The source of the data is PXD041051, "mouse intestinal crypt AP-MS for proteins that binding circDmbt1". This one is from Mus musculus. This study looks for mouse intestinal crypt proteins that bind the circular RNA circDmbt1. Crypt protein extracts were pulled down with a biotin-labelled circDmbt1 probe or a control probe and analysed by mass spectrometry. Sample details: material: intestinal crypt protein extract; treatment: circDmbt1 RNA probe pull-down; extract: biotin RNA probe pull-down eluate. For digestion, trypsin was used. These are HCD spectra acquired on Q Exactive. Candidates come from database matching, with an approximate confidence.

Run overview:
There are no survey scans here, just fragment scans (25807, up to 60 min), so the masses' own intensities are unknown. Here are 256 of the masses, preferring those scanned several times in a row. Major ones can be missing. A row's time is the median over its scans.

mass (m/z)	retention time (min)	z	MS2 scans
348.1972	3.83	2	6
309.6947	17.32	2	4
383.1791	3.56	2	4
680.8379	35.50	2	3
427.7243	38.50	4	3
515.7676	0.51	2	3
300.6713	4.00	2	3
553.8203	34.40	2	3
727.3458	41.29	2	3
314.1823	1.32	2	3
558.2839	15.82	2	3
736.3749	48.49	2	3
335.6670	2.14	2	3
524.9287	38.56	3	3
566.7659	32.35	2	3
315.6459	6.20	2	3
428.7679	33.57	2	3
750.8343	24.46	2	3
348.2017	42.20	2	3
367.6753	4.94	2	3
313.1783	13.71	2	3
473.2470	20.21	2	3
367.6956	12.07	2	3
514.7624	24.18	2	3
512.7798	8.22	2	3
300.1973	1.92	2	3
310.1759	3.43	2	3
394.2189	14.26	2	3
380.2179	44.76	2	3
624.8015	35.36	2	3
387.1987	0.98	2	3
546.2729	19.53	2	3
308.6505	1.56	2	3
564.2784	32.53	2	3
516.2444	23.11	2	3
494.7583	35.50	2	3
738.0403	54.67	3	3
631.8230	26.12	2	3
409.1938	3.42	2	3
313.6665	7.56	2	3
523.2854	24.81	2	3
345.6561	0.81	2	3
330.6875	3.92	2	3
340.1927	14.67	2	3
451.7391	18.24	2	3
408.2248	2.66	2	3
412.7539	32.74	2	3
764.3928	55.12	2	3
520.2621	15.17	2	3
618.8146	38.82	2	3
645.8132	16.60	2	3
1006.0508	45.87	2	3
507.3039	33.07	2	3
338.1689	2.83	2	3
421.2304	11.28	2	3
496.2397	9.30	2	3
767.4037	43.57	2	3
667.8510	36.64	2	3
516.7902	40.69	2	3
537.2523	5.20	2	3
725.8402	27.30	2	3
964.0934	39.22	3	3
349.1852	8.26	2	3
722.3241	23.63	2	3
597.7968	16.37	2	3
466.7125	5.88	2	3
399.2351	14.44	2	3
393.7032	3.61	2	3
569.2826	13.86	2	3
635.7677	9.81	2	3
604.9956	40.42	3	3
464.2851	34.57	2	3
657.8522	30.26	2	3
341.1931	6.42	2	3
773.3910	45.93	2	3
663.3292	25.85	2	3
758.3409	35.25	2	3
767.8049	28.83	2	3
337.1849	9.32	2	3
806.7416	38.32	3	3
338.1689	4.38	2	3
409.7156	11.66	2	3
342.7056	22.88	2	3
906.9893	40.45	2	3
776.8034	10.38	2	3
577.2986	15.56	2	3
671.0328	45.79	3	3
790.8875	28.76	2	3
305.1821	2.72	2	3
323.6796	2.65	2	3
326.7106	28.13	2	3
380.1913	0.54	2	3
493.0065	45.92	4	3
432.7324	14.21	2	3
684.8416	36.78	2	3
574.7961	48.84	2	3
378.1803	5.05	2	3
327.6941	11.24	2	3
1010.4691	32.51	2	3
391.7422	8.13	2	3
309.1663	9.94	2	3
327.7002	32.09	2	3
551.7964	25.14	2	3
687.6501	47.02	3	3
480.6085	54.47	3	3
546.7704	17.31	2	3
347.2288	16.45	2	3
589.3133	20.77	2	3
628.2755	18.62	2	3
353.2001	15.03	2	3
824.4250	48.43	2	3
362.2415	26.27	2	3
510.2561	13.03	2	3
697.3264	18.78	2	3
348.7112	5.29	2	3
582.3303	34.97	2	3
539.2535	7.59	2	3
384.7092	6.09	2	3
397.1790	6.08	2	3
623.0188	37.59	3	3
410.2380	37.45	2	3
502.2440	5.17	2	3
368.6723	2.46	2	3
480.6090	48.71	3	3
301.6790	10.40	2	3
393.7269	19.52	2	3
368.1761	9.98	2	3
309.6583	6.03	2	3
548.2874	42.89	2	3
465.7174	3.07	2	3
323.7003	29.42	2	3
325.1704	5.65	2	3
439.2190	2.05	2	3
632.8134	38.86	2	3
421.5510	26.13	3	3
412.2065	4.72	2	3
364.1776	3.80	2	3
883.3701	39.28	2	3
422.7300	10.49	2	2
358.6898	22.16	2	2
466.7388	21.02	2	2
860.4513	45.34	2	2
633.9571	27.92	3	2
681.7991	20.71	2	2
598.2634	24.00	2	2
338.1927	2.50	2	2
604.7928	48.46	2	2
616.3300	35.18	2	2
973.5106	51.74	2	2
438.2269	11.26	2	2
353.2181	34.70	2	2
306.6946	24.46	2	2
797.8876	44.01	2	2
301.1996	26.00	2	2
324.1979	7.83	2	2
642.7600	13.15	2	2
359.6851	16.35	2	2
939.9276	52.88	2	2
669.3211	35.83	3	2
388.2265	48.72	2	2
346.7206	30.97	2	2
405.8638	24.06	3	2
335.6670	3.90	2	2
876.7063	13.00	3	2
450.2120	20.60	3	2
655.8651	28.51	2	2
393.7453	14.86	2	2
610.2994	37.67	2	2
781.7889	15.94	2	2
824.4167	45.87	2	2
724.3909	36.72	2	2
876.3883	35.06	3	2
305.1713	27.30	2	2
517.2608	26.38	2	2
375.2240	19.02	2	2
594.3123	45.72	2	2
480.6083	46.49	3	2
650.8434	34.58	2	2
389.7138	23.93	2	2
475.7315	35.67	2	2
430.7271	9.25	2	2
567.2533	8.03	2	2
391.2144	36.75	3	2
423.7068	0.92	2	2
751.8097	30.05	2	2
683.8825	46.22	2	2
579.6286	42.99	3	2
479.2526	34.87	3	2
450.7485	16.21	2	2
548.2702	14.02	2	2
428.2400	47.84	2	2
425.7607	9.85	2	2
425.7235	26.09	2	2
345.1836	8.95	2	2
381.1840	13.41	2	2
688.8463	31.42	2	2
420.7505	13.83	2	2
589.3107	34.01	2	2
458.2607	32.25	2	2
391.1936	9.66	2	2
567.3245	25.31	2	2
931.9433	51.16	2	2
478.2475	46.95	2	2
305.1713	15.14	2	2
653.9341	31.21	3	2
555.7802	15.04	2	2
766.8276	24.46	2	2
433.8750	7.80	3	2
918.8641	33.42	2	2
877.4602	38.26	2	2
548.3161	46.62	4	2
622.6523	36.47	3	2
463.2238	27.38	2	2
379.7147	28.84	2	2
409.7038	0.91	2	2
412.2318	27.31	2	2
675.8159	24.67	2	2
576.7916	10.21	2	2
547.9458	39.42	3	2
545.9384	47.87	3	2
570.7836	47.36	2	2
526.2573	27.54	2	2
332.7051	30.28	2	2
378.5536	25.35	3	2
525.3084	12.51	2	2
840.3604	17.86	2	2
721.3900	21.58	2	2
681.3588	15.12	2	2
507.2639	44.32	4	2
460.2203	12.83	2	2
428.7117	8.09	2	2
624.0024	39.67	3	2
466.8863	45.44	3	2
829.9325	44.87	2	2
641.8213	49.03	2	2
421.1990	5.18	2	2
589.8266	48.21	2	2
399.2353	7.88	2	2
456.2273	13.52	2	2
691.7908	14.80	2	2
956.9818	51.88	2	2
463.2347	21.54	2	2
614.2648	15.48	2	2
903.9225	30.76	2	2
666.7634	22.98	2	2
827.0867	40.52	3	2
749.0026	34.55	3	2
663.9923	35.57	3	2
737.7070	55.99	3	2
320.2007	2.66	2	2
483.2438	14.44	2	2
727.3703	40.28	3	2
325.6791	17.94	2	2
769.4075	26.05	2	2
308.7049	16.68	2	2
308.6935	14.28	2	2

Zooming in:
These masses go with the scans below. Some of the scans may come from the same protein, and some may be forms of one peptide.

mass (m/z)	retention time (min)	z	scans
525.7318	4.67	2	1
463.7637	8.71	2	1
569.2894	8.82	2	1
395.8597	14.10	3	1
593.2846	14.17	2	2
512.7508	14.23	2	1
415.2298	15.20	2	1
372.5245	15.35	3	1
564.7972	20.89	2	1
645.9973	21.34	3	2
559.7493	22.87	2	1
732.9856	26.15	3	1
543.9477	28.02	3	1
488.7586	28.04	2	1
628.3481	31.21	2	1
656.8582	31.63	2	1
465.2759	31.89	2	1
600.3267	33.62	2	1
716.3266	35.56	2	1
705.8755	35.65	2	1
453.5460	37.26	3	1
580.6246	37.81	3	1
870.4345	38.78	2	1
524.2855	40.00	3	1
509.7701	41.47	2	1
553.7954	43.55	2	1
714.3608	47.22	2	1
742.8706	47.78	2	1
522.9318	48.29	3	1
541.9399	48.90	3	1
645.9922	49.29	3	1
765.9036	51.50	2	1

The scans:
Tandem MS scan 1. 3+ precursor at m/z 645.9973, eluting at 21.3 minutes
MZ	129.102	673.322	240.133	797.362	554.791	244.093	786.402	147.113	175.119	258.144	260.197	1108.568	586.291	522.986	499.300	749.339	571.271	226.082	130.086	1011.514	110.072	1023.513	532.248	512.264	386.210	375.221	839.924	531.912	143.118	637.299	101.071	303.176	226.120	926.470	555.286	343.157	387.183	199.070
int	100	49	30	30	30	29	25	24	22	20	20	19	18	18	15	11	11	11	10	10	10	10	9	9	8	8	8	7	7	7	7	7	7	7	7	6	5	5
Peak labels: 175.119: y1 +R | 303.176: y3 +AG | 586.291: y6 +GPE | 673.322: y7 +S | 786.402: y8 +L | 1011.514: y10 +PQ | 1108.568: y11 +P | 554.791: y11^2+ | 839.924: y16^2+ | 258.144: b2 +KE | 240.133: b2-H2O | 387.183: int KEE | 571.271: int PSKEE | 101.071: Q immonium
Peptide: KEPSKEEPPQLSGPEAGR, fairly high
Protein: Protein PRRC2A (Prrc2a, Q7TSC1)

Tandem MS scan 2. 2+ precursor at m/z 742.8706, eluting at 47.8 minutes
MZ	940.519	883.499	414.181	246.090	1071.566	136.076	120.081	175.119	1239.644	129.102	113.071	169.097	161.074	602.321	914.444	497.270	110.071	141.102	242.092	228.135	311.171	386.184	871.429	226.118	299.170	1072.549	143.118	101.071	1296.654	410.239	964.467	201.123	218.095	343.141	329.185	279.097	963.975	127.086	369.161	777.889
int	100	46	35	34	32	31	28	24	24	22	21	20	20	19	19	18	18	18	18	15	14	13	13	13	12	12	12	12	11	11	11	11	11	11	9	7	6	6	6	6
Peak labels: 175.119: y1 +R | 602.321: y6 | 883.499: y9 +PAL | 940.519: y10 +G | 1071.566: y11 +M | 1239.644: y13 +PA | 1296.654: y14 +G | 246.090: b2 +[Carbamidomethyl]-MG | 343.141: b3 +P | 414.181: b4 +A | 161.074: a1 | 218.095: a2 | 386.184: a4 | 141.102: int PA-CO | 169.097: int PA | 226.118: int GPA | 299.170: int LGAG | 410.239: int PALGA
Peptide: [Carbamidomethyl]-MGPAMGPALGAGIER, fairly high or M[Carbamidomethyl]GPAMGPALGAGIER, very low
Protein: Heterogeneous nuclear ribonucleoprotein M (Hnrnpm, Q9D0E1)

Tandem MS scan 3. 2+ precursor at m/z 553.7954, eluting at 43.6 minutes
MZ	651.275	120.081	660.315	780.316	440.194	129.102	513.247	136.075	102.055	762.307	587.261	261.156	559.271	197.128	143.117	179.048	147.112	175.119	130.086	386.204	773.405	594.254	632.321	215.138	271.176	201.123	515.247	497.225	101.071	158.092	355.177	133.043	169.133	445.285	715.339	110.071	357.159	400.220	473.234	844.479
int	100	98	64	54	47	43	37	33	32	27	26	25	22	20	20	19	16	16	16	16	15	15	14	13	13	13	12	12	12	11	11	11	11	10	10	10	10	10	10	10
Peak labels: 147.112: y1 +K | 261.156: y2 +N | 445.285: y4 +AI | 129.102: y1-H2O | 130.086: y1-NH3 | 271.176: y5-NH3^2+ | 715.339: b7-H2O | 101.071: a1 | 120.081: F immonium
Peptide: QSADFLAINK, fairly high
Protein: Dedicator of cytokinesis protein 11 (Dock11, A2AF47)

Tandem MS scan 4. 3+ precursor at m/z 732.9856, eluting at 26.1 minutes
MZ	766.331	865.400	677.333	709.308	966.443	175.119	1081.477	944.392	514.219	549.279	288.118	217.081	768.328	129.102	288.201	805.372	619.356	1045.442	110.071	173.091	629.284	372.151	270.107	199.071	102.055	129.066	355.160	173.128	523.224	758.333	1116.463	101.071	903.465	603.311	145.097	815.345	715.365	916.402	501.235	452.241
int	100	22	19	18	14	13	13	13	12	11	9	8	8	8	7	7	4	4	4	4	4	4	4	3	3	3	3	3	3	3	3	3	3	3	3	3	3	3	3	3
Peak labels: 175.119: y1 +R | 288.201: y2 +L | 549.279: y4 +C[Propionamide]S | 709.308: y5 +C[Carbamidomethyl] | 355.160: y5^2+ | 766.331: y6 +G | 865.400: y7 +V | 966.443: y8 +T | 1081.477: y9 +D | 129.066: b2 +AG | 372.151: b4 +NE | 629.284: b6 +KE | 758.333: b7 +E | 815.345: b8 +G | 944.392: b9 +E | 1045.442: b10 +T | 523.224: b10^2+ | 1116.463: b11 +A | 514.219: b10-H2O^2+ | 101.071: a2 | 916.402: a9 | 145.097: int TA-CO | 173.091: int TA | 199.071: int DT-H2O | 217.081: int DT | 270.107: int GET-H2O | 288.118: int GET | 102.055: E immonium
Peptide: AGNEKEEGETADTVGC[Carbamidomethyl]C[Propionamide]SLR, medium
Protein: DNA topoisomerase 1 (Top1, Q04750), if the peptide is right

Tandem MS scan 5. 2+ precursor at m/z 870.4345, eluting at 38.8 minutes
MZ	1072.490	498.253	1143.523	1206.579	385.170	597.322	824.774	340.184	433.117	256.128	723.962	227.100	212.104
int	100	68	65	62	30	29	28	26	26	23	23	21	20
Peak labels: 1072.490: y10 | 1143.523: y11 +A | 256.128: b2 +[Carbamidomethyl]-TP | 385.170: b3 +E | 498.253: b4 +I | 597.322: b5 +V | 227.100: int PE | 340.184: int PEI
Peptide: [Carbamidomethyl]-TPEIVAPESAHAAFDK, low
Protein: Sphingosine-1-phosphate lyase 1 (Sgpl1, Q8R0X7), if the peptide is right

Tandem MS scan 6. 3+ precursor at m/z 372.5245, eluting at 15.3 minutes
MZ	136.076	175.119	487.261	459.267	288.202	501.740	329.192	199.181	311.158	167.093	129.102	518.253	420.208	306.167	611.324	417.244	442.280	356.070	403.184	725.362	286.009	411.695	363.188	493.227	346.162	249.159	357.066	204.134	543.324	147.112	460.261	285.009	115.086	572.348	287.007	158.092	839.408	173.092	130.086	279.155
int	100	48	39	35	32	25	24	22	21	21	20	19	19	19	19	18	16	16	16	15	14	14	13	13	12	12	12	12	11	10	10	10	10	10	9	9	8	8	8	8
Peak labels: 175.119: y1 +R | 288.202: y2 +I | 417.244: y3 +E | 611.324: y4 +H[Carbamidomethyl] | 306.167: y4^2+ | 725.362: y5 +N | 363.188: y5^2+ | 839.408: y6 +N | 420.208: y6^2+ | 501.740: y7^2+ +Y | 158.092: y1-NH3 | 411.695: y6-NH3^2+ | 493.227: y7-NH3^2+ | 249.159: a2 | 136.076: Y immonium
Peptide: LYNNH[Carbamidomethyl]EIR, medium
Protein: Heterogeneous nuclear ribonucleoprotein Q (Syncrip, Q7TMK9), if the peptide is right

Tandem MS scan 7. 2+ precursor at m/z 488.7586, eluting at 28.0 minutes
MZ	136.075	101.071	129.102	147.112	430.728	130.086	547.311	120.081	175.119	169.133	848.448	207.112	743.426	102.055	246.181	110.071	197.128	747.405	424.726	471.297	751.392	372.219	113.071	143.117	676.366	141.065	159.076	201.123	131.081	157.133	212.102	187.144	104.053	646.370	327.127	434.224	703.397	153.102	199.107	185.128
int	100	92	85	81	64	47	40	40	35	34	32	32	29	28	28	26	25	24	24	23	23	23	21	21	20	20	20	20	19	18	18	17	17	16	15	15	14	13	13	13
Peak labels: 147.112: y1 +K | 246.181: y2 +V | 751.392: y6 | 848.448: y7 +P | 424.726: y7^2+ | 129.102: y1-H2O | 130.086: y1-NH3 | 101.071: a1 | 327.127: int PDN | 136.075: Y immonium
Peptide: [Carbamidomethyl]-APDNYIVK, medium
Protein: ATP-dependent RNA helicase DDX1 (Ddx1, Q91VR5), if the peptide is right

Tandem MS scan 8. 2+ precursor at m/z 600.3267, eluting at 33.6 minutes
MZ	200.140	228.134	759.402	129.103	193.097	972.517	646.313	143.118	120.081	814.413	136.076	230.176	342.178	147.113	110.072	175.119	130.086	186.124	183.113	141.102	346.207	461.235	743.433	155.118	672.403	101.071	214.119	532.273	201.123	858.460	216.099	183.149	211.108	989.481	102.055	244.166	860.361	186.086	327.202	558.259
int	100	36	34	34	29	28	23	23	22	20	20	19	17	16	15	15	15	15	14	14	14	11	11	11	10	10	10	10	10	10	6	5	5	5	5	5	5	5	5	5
Peak labels: 147.113: y1 +K | 346.207: y3 +AQ | 461.235: y4 +D | 532.273: y5 +A | 646.313: y6 +N | 759.402: y7 +L | 858.460: y8 +V | 972.517: y9 +N | 228.134: b2 +NI | 342.178: b3 +N | 129.103: y1-H2O | 130.086: y1-NH3 | 211.108: b2-NH3 | 200.140: a2 | 186.086: int NA | 186.124: int NV-CO | 214.119: int NV | 327.202: int INV | 101.071: Q immonium
Peptide: NINVLNADAQK, fairly high
Protein: Golgi membrane protein 1 (Golm1, Q91XA2)

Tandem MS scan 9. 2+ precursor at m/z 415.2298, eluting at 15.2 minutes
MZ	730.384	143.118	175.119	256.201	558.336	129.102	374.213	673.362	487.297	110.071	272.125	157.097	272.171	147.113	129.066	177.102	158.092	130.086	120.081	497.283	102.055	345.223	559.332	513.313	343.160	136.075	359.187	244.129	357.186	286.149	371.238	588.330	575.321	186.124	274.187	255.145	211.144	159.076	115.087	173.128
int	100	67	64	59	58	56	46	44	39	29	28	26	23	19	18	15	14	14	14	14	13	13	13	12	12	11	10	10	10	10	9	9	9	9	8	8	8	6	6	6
Peak labels: 175.119: y1 +R | 374.213: y3 +AQ | 487.297: y4 +I | 558.336: y5 +A | 673.362: y6 +D | 730.384: y7 +G | 157.097: b2 +VG | 272.125: b3 +D | 343.160: b4 +A | 158.092: y1-NH3 | 286.149: y2-NH3 | 357.186: y3-NH3 | 129.102: a2 | 244.129: a3
Peptide: VGDAIAQR, high
Protein: a variant or close relative of Phospholipase D1 (Pld1, Q9Z280)

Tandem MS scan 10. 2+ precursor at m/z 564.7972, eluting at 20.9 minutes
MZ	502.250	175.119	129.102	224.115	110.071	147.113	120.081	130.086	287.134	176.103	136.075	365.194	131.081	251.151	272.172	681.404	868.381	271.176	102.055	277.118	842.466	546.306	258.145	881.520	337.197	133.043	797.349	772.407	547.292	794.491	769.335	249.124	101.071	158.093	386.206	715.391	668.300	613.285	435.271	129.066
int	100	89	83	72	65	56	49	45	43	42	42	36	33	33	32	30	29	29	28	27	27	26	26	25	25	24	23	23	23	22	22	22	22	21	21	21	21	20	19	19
Peak labels: 147.113: y1 +K | 502.250: y4 +PEE | 842.466: y7 +VLQ | 287.134: b2 +[Carbamidomethyl]-TQ | 386.206: b3 +V | 129.102: y1-H2O | 130.086: y1-NH3 | 258.145: y2-H2O | 613.285: y5-NH3 | 131.081: a1 | 101.071: Q immonium | 102.055: E immonium
Peptide: [Carbamidomethyl]-TQVLQPEEK, low
Protein: Mitochondrial inner membrane m-AAA protease component AFG3L2 (Afg3l2, Q8JZQ2), if the peptide is right

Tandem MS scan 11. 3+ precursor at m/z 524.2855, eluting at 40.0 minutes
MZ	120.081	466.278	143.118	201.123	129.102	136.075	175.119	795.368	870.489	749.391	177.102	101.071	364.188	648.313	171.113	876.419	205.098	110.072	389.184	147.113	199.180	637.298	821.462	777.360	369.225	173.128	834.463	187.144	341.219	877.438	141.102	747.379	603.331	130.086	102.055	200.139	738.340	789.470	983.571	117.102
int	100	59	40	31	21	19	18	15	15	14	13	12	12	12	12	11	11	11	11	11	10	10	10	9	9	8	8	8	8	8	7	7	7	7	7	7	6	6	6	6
Peak labels: 175.119: y1 +R | 369.225: y3 +PP | 466.278: y4 +P | 603.331: y5 +H | 870.489: y8 +GPI | 983.571: y9 +L | 101.071: Q immonium | 110.072: H immonium
Peptide: DSIGSQLGPIHPPPR, fairly high
Protein: Far upstream element-binding protein 2 (Khsrp, Q3U0V1)

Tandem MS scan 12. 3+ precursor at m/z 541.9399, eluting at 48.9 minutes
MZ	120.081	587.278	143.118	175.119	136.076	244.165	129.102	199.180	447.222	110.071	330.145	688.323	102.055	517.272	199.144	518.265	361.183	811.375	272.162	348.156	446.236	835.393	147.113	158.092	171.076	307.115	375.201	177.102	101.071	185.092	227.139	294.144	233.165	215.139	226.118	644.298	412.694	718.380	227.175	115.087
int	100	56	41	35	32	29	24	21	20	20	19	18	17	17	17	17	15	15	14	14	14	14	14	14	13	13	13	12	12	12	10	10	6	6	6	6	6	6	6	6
Peak labels: 175.119: y1 +R | 361.183: y3 +GE | 587.278: y5 +PE | 294.144: y5^2+ | 688.323: y6 +T | 835.393: y7 +F | 272.162: b2 +[Carbamidomethyl]-IT | 718.380: b6 | 158.092: y1-NH3 | 143.118: a1 | 244.165: a2 | 185.092: int PS | 330.145: int PSY-H2O | 348.156: int PSY | 447.222: int PSYV | 518.265: int PSYVA | 102.055: E immonium | 120.081: F immonium | 136.076: Y immonium
Peptide: [Carbamidomethyl]-ITPSYVAFTPEGER, low
Protein: Endoplasmic reticulum chaperone BiP (Hspa5, P20029), if the peptide is right

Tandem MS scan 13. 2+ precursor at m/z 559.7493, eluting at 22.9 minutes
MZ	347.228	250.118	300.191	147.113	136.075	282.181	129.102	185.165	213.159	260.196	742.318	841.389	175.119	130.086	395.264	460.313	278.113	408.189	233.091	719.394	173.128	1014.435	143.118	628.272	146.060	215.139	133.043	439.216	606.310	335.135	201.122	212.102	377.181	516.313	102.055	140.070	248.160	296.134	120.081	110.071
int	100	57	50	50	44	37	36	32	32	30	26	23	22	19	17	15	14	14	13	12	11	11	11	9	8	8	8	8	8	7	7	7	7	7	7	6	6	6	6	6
Peak labels: 147.113: y1 +K | 248.160: y2 +T | 408.189: y3 +C[Carbamidomethyl] | 628.272: y5 +GY | 742.318: y6 +N | 841.389: y7 +V | 278.113: b2 +NY | 377.181: b3 +V | 129.102: y1-H2O | 130.086: y1-NH3 | 250.118: a2 | 335.135: int NGY | 133.043: C(cam) immonium | 136.075: Y immonium
Peptide: NYVNGYC[Carbamidomethyl]TK, high
Protein: Sphingosine-1-phosphate lyase 1 (Sgpl1, Q8R0X7)

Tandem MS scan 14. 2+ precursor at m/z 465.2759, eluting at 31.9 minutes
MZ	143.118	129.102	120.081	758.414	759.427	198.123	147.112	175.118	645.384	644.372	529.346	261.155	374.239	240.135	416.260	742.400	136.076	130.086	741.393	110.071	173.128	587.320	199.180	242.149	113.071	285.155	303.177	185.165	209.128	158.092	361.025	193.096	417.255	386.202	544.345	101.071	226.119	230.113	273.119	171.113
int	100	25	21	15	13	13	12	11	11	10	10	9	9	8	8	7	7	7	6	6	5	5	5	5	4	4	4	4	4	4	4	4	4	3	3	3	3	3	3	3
Peak labels: 147.112: y1 +K | 261.155: y2 +N | 374.239: y3 +L | 544.345: y5 +GI | 645.384: y6 +T | 759.427: y7 +N | 171.113: b1 +[Carbamidomethyl]-L | 285.155: b2 +N | 386.202: b3 +T | 129.102: y1-H2O | 130.086: y1-NH3 | 742.400: y7-NH3 | 143.118: a1 | 273.119: int NTG
Peptide: [Carbamidomethyl]-LNTGILNK, fairly high
Protein: DNA topoisomerase 1 (Top1, Q04750)

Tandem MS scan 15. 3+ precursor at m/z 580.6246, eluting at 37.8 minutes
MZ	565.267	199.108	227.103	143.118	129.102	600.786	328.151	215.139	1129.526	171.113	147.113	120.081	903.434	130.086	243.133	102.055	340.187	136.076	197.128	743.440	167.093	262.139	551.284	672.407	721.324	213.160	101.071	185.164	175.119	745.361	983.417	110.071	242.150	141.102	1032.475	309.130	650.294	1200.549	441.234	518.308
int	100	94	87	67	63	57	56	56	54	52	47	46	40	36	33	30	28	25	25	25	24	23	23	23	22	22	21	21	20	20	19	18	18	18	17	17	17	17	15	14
Peak labels: 147.113: y1 +K | 262.139: y2 +D | 551.284: y5 +AAF | 745.361: y6 +H[Carbamidomethyl] | 903.434: y8 +SA | 1032.475: y9 +E | 1129.526: y10 +P | 565.267: y10^2+ | 600.786: y11^2+ +A | 199.108: b2 +TP | 328.151: b3 +E | 441.234: b4 +I | 129.102: y1-H2O | 130.086: y1-NH3 | 171.113: a2 | 185.164: int IV-CO | 213.160: int IV | 215.139: int EI-CO | 227.103: int PE | 243.133: int EI | 340.187: int PEI | 102.055: E immonium | 110.071: H immonium | 120.081: F immonium
Peptide: TPEIVAPESAH[Carbamidomethyl]AAFDK, fairly high
Protein: Sphingosine-1-phosphate lyase 1 (Sgpl1, Q8R0X7)

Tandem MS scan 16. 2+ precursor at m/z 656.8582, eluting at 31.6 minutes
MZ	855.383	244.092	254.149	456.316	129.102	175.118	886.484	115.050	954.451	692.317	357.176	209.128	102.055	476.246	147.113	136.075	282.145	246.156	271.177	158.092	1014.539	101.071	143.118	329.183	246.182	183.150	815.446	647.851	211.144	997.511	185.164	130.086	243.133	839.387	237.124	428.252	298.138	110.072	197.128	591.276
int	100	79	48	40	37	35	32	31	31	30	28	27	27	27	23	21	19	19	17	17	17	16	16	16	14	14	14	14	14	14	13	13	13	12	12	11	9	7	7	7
Peak labels: 147.113: y1 +K | 246.182: y2 +V | 456.316: y4 +PI | 815.446: y7 +ETE | 886.484: y8 +A | 1014.539: y9 +Q | 954.451: b8 | 129.102: y1-H2O | 130.086: y1-NH3 | 997.511: y9-NH3 | 282.145: b2-NH3 | 839.387: b7-H2O | 158.092: a1 | 271.177: a2 | 647.851: precursor-H2O^2+ | 101.071: Q immonium | 102.055: E immonium
Peptide: [Carbamidomethyl]-QLQAETEPIVK, low
Protein: Eukaryotic translation initiation factor 3 subunit E (Eif3e, P60229), if the peptide is right

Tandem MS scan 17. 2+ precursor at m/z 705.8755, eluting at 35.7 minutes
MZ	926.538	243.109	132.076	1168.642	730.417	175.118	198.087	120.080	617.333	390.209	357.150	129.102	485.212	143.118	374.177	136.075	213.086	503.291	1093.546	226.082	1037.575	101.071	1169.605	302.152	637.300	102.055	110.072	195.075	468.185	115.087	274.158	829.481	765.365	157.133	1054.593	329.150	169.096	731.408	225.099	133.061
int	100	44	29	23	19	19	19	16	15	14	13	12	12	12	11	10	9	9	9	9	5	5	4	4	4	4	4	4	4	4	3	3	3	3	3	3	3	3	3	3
Peak labels: 175.118: y1 +R | 390.209: y3 +TN | 503.291: y4 +I | 617.333: y5 +N | 730.417: y6 +L | 829.481: y7 +V | 926.538: y8 +P | 1054.593: y9 +Q | 1168.642: y10 +N | 243.109: b2 +[Carbamidomethyl]-GQ | 357.150: b3 +N | 485.212: b4 +Q | 1037.575: y9-NH3 | 225.099: b2-H2O | 226.082: b2-NH3 | 468.185: b4-NH3 | 329.150: a3 | 101.071: Q immonium
Peptide: [Carbamidomethyl]-GQNQPVLNITNR, low
Protein: Carbamoyl-phosphate synthase [ammonia], mitochondrial (Cps1, Q8C196), if the peptide is right

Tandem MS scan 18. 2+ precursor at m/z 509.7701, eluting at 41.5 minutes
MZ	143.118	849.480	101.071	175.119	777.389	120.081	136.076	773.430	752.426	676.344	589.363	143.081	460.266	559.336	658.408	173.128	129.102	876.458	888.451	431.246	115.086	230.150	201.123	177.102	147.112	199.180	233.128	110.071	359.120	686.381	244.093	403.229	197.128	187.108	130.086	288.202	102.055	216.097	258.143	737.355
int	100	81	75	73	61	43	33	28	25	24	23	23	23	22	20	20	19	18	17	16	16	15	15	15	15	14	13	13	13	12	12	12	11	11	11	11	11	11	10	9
Peak labels: 175.119: y1 +R | 403.229: y3 +LD | 676.344: y5 +C[Carbamidomethyl]L | 777.389: y6 +T | 876.458: y7 +V | 143.081: b2 +AA | 115.086: a2
Peptide: AAVTC[Carbamidomethyl]LLDR, high
Protein: DNA replication ATP-dependent helicase/nuclease DNA2 (Dna2, Q6ZQJ5)

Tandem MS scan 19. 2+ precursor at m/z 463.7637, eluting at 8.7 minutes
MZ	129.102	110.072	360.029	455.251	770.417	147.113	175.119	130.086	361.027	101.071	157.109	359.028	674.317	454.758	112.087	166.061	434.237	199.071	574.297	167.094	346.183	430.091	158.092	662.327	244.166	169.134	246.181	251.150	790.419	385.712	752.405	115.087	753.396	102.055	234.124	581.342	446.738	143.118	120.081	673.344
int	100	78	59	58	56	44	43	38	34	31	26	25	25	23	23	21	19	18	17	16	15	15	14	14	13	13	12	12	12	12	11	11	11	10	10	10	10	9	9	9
Peak labels: 175.119: y1 +R | 346.183: y3 +GN | 574.297: y5 +VE | 770.417: y7 +PV | 385.712: y7^2+ | 581.342: b5 | 752.405: b7 +GN | 157.109: y1-H2O | 158.092: y1-NH3 | 753.396: y7-NH3 | 454.758: precursor-H2O^2+ | 455.251: precursor-NH3^2+ | 102.055: E immonium | 112.087: R-NH3 immonium
Peptide: RPVVEGNR, high
Protein: Phospholipase D1 (Pld1, Q9Z280)

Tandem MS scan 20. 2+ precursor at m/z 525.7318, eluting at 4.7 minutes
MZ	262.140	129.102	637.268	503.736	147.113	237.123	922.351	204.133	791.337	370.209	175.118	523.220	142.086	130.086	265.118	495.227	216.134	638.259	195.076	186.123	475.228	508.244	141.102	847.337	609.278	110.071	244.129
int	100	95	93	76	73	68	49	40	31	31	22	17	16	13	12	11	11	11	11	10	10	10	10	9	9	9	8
Peak labels: 147.113: y1 +K | 204.133: y2 +G | 922.351: y8 | 216.134: b2 +KS | 847.337: b7 | 129.102: y1-H2O | 130.086: y1-NH3 | 186.123: y2-H2O
Peptide: KSEEEEDGK, high
Protein: DNA topoisomerase 1 (Top1, Q04750)

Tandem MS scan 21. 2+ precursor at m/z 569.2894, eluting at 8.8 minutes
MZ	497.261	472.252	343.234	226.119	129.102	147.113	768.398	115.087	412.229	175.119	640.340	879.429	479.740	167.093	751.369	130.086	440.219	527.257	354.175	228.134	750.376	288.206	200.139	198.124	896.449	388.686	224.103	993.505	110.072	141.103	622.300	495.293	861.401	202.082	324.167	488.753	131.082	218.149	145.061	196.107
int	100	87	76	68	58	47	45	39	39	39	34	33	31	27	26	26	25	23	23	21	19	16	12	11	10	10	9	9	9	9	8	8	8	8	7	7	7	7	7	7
Peak labels: 147.113: y1 +K | 218.149: y2 +A | 412.229: y3 +H[Carbamidomethyl] | 527.257: y4 +D | 640.340: y5 +I | 768.398: y6 +Q | 896.449: y7 +Q | 993.505: y8 +P | 497.261: y8^2+ | 145.061: b2 +GS | 129.102: y1-H2O | 130.086: y1-NH3 | 200.139: y2-H2O | 750.376: y6-H2O | 751.369: y6-NH3 | 879.429: y7-NH3 | 440.219: y7-NH3^2+ | 488.753: y8-NH3^2+ | 224.103: b3-H2O | 198.124: int PQ-CO | 226.119: int PQ | 354.175: int PQQ | 110.072: H immonium
Peptide: GSPQQIDH[Carbamidomethyl]AK, low
Protein: Far upstream element-binding protein 2 (Khsrp, Q3U0V1), if the peptide is right

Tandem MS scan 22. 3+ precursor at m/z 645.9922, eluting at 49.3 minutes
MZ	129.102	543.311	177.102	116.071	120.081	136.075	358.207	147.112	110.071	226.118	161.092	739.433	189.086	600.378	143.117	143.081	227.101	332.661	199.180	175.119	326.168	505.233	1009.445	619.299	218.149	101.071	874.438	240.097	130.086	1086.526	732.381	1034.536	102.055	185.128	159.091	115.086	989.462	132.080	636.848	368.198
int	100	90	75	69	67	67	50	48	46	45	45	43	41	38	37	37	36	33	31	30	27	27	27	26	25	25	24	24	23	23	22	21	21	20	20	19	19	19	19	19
Peak labels: 147.112: y1 +K | 218.149: y2 +A | 543.311: y5 +PEV | 739.433: y7 +PV | 874.438: y16^2+ | 189.086: b2 +ST | 129.102: y1-H2O | 130.086: y1-NH3 | 161.092: a2 | 326.168: int VPE | 101.071: Q immonium | 102.055: E immonium | 110.071: H immonium | 120.081: F immonium
Peptide: STPQFPHGVMDPVPEVAK, fairly high
Protein: Sphingosine-1-phosphate lyase 1 (Sgpl1, Q8R0X7)

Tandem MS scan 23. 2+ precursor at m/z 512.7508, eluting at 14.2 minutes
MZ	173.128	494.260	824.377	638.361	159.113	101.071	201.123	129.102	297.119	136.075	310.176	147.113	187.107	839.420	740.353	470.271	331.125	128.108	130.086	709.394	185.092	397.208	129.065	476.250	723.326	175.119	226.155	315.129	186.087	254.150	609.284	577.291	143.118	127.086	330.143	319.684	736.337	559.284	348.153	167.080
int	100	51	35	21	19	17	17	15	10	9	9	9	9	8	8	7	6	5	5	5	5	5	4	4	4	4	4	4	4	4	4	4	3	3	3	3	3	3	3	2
Peak labels: 147.113: y1 +K | 310.176: y2 +Y | 397.208: y3 +S | 494.260: y4 +P | 609.284: y5 +D | 723.326: y6 +N | 824.377: y7 +T | 201.123: b2 +TV | 129.102: y1-H2O | 130.086: y1-NH3 | 476.250: y4-H2O | 173.128: a2 | 167.080: int PS-H2O | 185.092: int PS | 330.143: int PSY-H2O | 331.125: int TND | 348.153: int PSY | 136.075: Y immonium
Peptide: TVTNDPSYK, high
Protein: UDP-glucuronosyltransferase (Ugt2b34, Q8K154)

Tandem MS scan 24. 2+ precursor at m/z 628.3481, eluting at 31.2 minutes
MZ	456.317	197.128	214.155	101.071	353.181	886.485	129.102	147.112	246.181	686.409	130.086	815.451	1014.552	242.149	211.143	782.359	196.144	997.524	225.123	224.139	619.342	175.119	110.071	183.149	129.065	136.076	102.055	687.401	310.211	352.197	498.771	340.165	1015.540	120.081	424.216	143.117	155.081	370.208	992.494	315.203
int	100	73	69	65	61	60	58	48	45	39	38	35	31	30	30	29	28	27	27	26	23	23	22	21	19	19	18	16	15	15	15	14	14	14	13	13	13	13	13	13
Peak labels: 147.112: y1 +K | 246.181: y2 +V | 456.317: y4 +PI | 686.409: y6 +TE | 815.451: y7 +E | 886.485: y8 +A | 1014.552: y9 +Q | 242.149: b2 +QL | 370.208: b3 +Q | 129.102: y1-H2O | 130.086: y1-NH3 | 997.524: y9-NH3 | 498.771: y9-H2O^2+ | 224.139: b2-H2O | 225.123: b2-NH3 | 352.197: b3-H2O | 353.181: b3-NH3 | 424.216: b4-NH3 | 782.359: b7-H2O | 992.494: b9-H2O | 101.071: a1 | 214.155: a2 | 619.342: precursor-H2O^2+ | 183.149: int PI-CO | 211.143: int PI | 310.211: int PIV | 102.055: E immonium
Peptide: QLQAETEPIVK, high
Protein: Eukaryotic translation initiation factor 3 subunit E (Eif3e, P60229)

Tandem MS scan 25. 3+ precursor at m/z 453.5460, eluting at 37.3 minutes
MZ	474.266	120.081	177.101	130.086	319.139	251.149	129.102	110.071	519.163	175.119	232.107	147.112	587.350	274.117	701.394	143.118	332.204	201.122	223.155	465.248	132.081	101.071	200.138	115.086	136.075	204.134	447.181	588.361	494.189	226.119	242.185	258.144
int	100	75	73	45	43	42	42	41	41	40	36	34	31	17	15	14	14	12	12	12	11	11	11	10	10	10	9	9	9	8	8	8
Peak labels: nothing assigned
Peptide: unassigned

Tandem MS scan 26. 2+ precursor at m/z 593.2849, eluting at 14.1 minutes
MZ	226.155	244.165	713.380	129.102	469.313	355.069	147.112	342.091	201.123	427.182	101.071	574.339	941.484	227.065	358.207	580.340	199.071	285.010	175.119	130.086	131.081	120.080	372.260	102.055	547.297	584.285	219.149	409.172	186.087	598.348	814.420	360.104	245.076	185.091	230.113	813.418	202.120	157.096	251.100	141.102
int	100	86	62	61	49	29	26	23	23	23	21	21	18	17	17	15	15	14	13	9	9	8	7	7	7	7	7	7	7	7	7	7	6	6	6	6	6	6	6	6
Peak labels: 147.112: y1 +K | 244.165: y2 +P | 372.260: y3 +K | 469.313: y4 +P | 598.348: y5 +E | 713.380: y6 +D | 941.484: y8 +DI | 245.076: b2 +ED | 360.104: b3 +D | 129.102: y1-H2O | 130.086: y1-NH3 | 226.155: y2-H2O | 580.340: y5-H2O | 227.065: b2-H2O | 342.091: b3-H2O | 102.055: a1 | 584.285: precursor-H2O^2+
Peptide: EDDIDEPKPK, high
Protein: Cell division cycle and apoptosis regulator protein 1 (Ccar1, Q8CH18)

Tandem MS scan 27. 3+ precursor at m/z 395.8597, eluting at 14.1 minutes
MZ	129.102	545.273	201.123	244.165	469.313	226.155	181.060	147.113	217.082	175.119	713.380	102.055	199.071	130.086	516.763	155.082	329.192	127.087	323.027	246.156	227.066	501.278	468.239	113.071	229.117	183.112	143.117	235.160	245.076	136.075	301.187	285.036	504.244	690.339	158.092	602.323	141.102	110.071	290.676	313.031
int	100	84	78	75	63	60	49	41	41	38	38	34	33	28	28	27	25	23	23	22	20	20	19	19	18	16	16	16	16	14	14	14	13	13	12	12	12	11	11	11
Same neutral mass as scan 26, in a different charge state and at about the same time. Recurring here: scan 26's b2, y1, y2, y4 and y6.
Peak labels: 147.113: y1 +K | 244.165: y2 +P | 469.313: y4 +PK | 235.160: y4^2+ | 713.380: y6 +DE | 245.076: b2 +ED | 129.102: y1-H2O | 130.086: y1-NH3 | 226.155: y2-H2O | 290.676: y5-H2O^2+ | 227.066: b2-H2O | 102.055: a1 | 217.082: a2
Peptide: EDDIDEPKPK, high
Protein: Cell division cycle and apoptosis regulator protein 1 (Ccar1, Q8CH18)

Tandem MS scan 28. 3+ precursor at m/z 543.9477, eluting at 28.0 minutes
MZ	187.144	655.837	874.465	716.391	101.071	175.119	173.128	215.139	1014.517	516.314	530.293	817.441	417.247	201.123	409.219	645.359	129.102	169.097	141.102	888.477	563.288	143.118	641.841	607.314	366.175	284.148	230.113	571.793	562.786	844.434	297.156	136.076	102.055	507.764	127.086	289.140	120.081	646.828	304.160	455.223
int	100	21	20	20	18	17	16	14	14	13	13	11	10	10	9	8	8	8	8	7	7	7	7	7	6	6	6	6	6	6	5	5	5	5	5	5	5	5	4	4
Peak labels: 175.119: y1 +R | 304.160: y2 +E | 417.247: y3 +L | 516.314: y4 +V | 645.359: y5 +E | 716.391: y6 +A | 817.441: y7 +T | 409.219: y7^2+ | 874.465: y8 +G | 215.139: b2 +TL | 187.144: a2 | 141.102: int PA-CO | 169.097: int PA | 230.113: int GTA | 297.156: int PAQ | 101.071: Q immonium | 102.055: E immonium
Peptide: TLPAQGM[Carbamidomethyl]GTAEVLER, very low or [Carbamidomethyl]-TLPAQGMGTAEVLER, very low
Protein: Sphingosine-1-phosphate lyase 1 (Sgpl1, Q8R0X7), if the peptide is right

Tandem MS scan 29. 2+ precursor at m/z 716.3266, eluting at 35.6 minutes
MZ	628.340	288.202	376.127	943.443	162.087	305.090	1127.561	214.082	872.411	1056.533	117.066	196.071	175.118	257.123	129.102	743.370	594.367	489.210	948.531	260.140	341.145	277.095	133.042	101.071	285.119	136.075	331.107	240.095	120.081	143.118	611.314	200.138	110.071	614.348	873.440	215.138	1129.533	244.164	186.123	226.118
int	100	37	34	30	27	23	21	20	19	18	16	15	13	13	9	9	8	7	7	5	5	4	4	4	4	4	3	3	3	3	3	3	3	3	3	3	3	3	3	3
Peak labels: 175.118: y1 +R | 288.202: y2 +L | 628.340: y5 +PQD | 743.370: y6 +D | 872.411: y7 +E | 943.443: y8 +A | 1056.533: y9 +L | 1127.561: y10 +A | 305.090: b2 +[Carbamidomethyl]-SC[Carbamidomethyl] | 376.127: b3 +A | 489.210: b4 +L | 611.314: y5-NH3 | 117.066: a1 | 277.095: a2 | 226.118: int PQ | 341.145: int DPQ | 101.071: Q immonium | 133.042: C(cam) immonium
Peptide: [Carbamidomethyl]-SC[Carbamidomethyl]ALAEDPQDLR, fairly high
Protein: Cell division cycle and apoptosis regulator protein 1 (Ccar1, Q8CH18)

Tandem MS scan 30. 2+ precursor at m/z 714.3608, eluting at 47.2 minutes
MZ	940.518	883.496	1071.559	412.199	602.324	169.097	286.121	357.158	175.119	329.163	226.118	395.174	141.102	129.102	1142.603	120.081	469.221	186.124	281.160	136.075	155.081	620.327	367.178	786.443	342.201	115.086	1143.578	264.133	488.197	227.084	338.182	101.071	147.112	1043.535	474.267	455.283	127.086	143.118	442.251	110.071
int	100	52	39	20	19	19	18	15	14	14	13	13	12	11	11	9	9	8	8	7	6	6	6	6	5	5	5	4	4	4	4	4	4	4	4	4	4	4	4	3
Compared with scan 2, the neutral mass is about 57.02 Da lighter. The peaks in common include that scan's y1, y6, y9, y10 and y11. Moved by the same mass: scan 2's b3 to 286.121, b4 to 357.158.
Peak labels: 175.119: y1 +R | 474.267: y4 +GIE | 602.324: y6 +GA | 786.443: y8 +AL | 883.496: y9 +P | 442.251: y9^2+ | 940.518: y10 +G | 1071.559: y11 +M | 1142.603: y12 +A | 620.327: y13^2+ +P | 286.121: b3 +MGP | 357.158: b4 +A | 488.197: b5 +M | 329.163: a4 | 127.086: int GP-CO | 141.102: int PA-CO | 155.081: int GP | 169.097: int PA | 226.118: int GPA
Peptide: MGPAMGPALGAGIER, high
Protein: Heterogeneous nuclear ribonucleoprotein M (Hnrnpm, Q9D0E1)

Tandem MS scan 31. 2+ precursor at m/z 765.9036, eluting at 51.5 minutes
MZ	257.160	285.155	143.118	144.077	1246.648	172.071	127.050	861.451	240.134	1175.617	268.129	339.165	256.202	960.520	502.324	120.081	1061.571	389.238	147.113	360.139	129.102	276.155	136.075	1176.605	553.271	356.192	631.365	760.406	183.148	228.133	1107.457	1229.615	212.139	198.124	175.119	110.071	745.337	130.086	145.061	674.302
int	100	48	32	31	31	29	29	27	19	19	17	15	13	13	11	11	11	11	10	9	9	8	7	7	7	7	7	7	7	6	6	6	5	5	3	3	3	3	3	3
Peak labels: 147.113: y1 +K | 276.155: y2 +E | 389.238: y3 +L | 502.324: y4 +I | 631.365: y5 +E | 760.406: y6 +E | 861.451: y7 +T | 960.520: y8 +V | 1061.571: y9 +T | 1175.617: y10 +N | 1246.648: y11 +A | 172.071: b1 +[Carbamidomethyl]-N | 285.155: b2 +L | 356.192: b3 +A | 129.102: y1-H2O | 130.086: y1-NH3 | 1229.615: y11-NH3 | 268.129: b2-NH3 | 339.165: b3-NH3 | 553.271: b5-H2O | 144.077: a1 | 257.160: a2 | 360.139: int TEE
Peptide: [Carbamidomethyl]-NLANTVTEEILEK, medium
Protein: Heterogeneous nuclear ribonucleoprotein Q (Syncrip, Q7TMK9), if the peptide is right

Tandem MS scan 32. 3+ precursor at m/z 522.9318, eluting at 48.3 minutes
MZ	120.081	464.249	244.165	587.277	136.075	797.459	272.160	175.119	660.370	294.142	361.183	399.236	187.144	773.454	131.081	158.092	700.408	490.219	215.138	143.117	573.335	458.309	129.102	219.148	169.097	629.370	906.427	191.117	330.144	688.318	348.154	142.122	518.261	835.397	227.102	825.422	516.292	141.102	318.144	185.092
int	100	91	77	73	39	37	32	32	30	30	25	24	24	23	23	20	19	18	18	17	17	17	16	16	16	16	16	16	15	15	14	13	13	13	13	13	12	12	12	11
Peak labels: 175.119: y1 +R | 361.183: y3 +GE | 490.219: y4 +E | 587.277: y5 +P | 294.142: y5^2+ | 688.318: y6 +T | 835.397: y7 +F | 906.427: y8 +A | 215.138: b2 +IT | 158.092: y1-NH3 | 187.144: a2 | 185.092: int PS | 227.102: int PE | 330.144: int PSY-H2O | 348.154: int PSY | 518.261: int PSYVA | 120.081: F immonium | 136.075: Y immonium
Peptide: ITPSYVAFTPEGER, high
Protein: Endoplasmic reticulum chaperone BiP (Hspa5, P20029)

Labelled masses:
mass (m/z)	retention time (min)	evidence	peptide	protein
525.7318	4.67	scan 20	KSEEEEDGK	Top1
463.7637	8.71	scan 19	RPVVEGNR	Pld1
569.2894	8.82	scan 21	GSPQQIDH[Carbamidomethyl]AK (only a guess)	Khsrp, if the peptide is right
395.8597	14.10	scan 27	EDDIDEPKPK	Ccar1
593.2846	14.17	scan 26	EDDIDEPKPK	Ccar1
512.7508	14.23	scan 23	TVTNDPSYK	Ugt2b34
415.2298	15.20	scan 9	VGDAIAQR	a variant or close relative of Pld1
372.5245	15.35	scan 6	LYNNH[Carbamidomethyl]EIR (uncertain)	Syncrip, if the peptide is right
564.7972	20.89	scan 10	[Carbamidomethyl]-TQVLQPEEK (uncertain)	Afg3l2, if the peptide is right
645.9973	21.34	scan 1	KEPSKEEPPQLSGPEAGR	Prrc2a
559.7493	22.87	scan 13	NYVNGYC[Carbamidomethyl]TK	Sgpl1
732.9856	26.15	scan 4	AGNEKEEGETADTVGC[Carbamidomethyl]C[Propionamide]SLR (uncertain)	Top1, if the peptide is right
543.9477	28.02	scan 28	TLPAQGM[Carbamidomethyl]GTAEVLER (only a guess)	Sgpl1, if the peptide is right
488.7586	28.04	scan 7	[Carbamidomethyl]-APDNYIVK (uncertain)	Ddx1, if the peptide is right
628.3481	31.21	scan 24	QLQAETEPIVK	Eif3e
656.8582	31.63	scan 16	[Carbamidomethyl]-QLQAETEPIVK (uncertain)	Eif3e, if the peptide is right
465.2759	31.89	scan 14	[Carbamidomethyl]-LNTGILNK	Top1
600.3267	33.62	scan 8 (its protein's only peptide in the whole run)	NINVLNADAQK	Golm1 (rests on one peptide)
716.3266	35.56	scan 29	[Carbamidomethyl]-SC[Carbamidomethyl]ALAEDPQDLR	Ccar1
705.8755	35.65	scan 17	[Carbamidomethyl]-GQNQPVLNITNR (uncertain)	Cps1, if the peptide is right
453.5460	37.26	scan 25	unknown	-
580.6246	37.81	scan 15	TPEIVAPESAH[Carbamidomethyl]AAFDK	Sgpl1
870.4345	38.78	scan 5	[Carbamidomethyl]-TPEIVAPESAHAAFDK (only a guess)	Sgpl1, if the peptide is right
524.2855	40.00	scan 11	DSIGSQLGPIHPPPR	Khsrp
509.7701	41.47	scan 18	AAVTC[Carbamidomethyl]LLDR	Dna2
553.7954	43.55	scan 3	QSADFLAINK	Dock11
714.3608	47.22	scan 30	MGPAMGPALGAGIER	Hnrnpm
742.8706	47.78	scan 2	[Carbamidomethyl]-MGPAMGPALGAGIER (site uncertain)	Hnrnpm
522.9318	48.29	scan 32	ITPSYVAFTPEGER	Hspa5
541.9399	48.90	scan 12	[Carbamidomethyl]-ITPSYVAFTPEGER (uncertain)	Hspa5, if the peptide is right
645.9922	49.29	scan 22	STPQFPHGVMDPVPEVAK	Sgpl1
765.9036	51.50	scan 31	[Carbamidomethyl]-NLANTVTEEILEK (uncertain)	Syncrip, if the peptide is right

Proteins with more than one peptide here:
- Scans 9 and 19: 2 peptides of Phospholipase D1 (Pld1, Q9Z280) or of its close relatives.
- Scans 13, 15 and 22: 3 peptides of Sphingosine-1-phosphate lyase 1 (Sgpl1, Q8R0X7). These scans cover residues 28-36, 232-247 and 286-303 of its 568 residues. Scans 5 and 28 may belong here too.
- Scans 14 and 20: 2 peptides of DNA topoisomerase 1 (Top1, Q04750). These scans cover residues 166-174 and 570-577 of its 767 residues. Scan 4 may belong here too.
- Scans 26, 27 and 29: 2 peptides of Cell division cycle and apoptosis regulator protein 1 (Ccar1, Q8CH18). These scans cover residues 461-472 and 816-825 of its 1146 residues.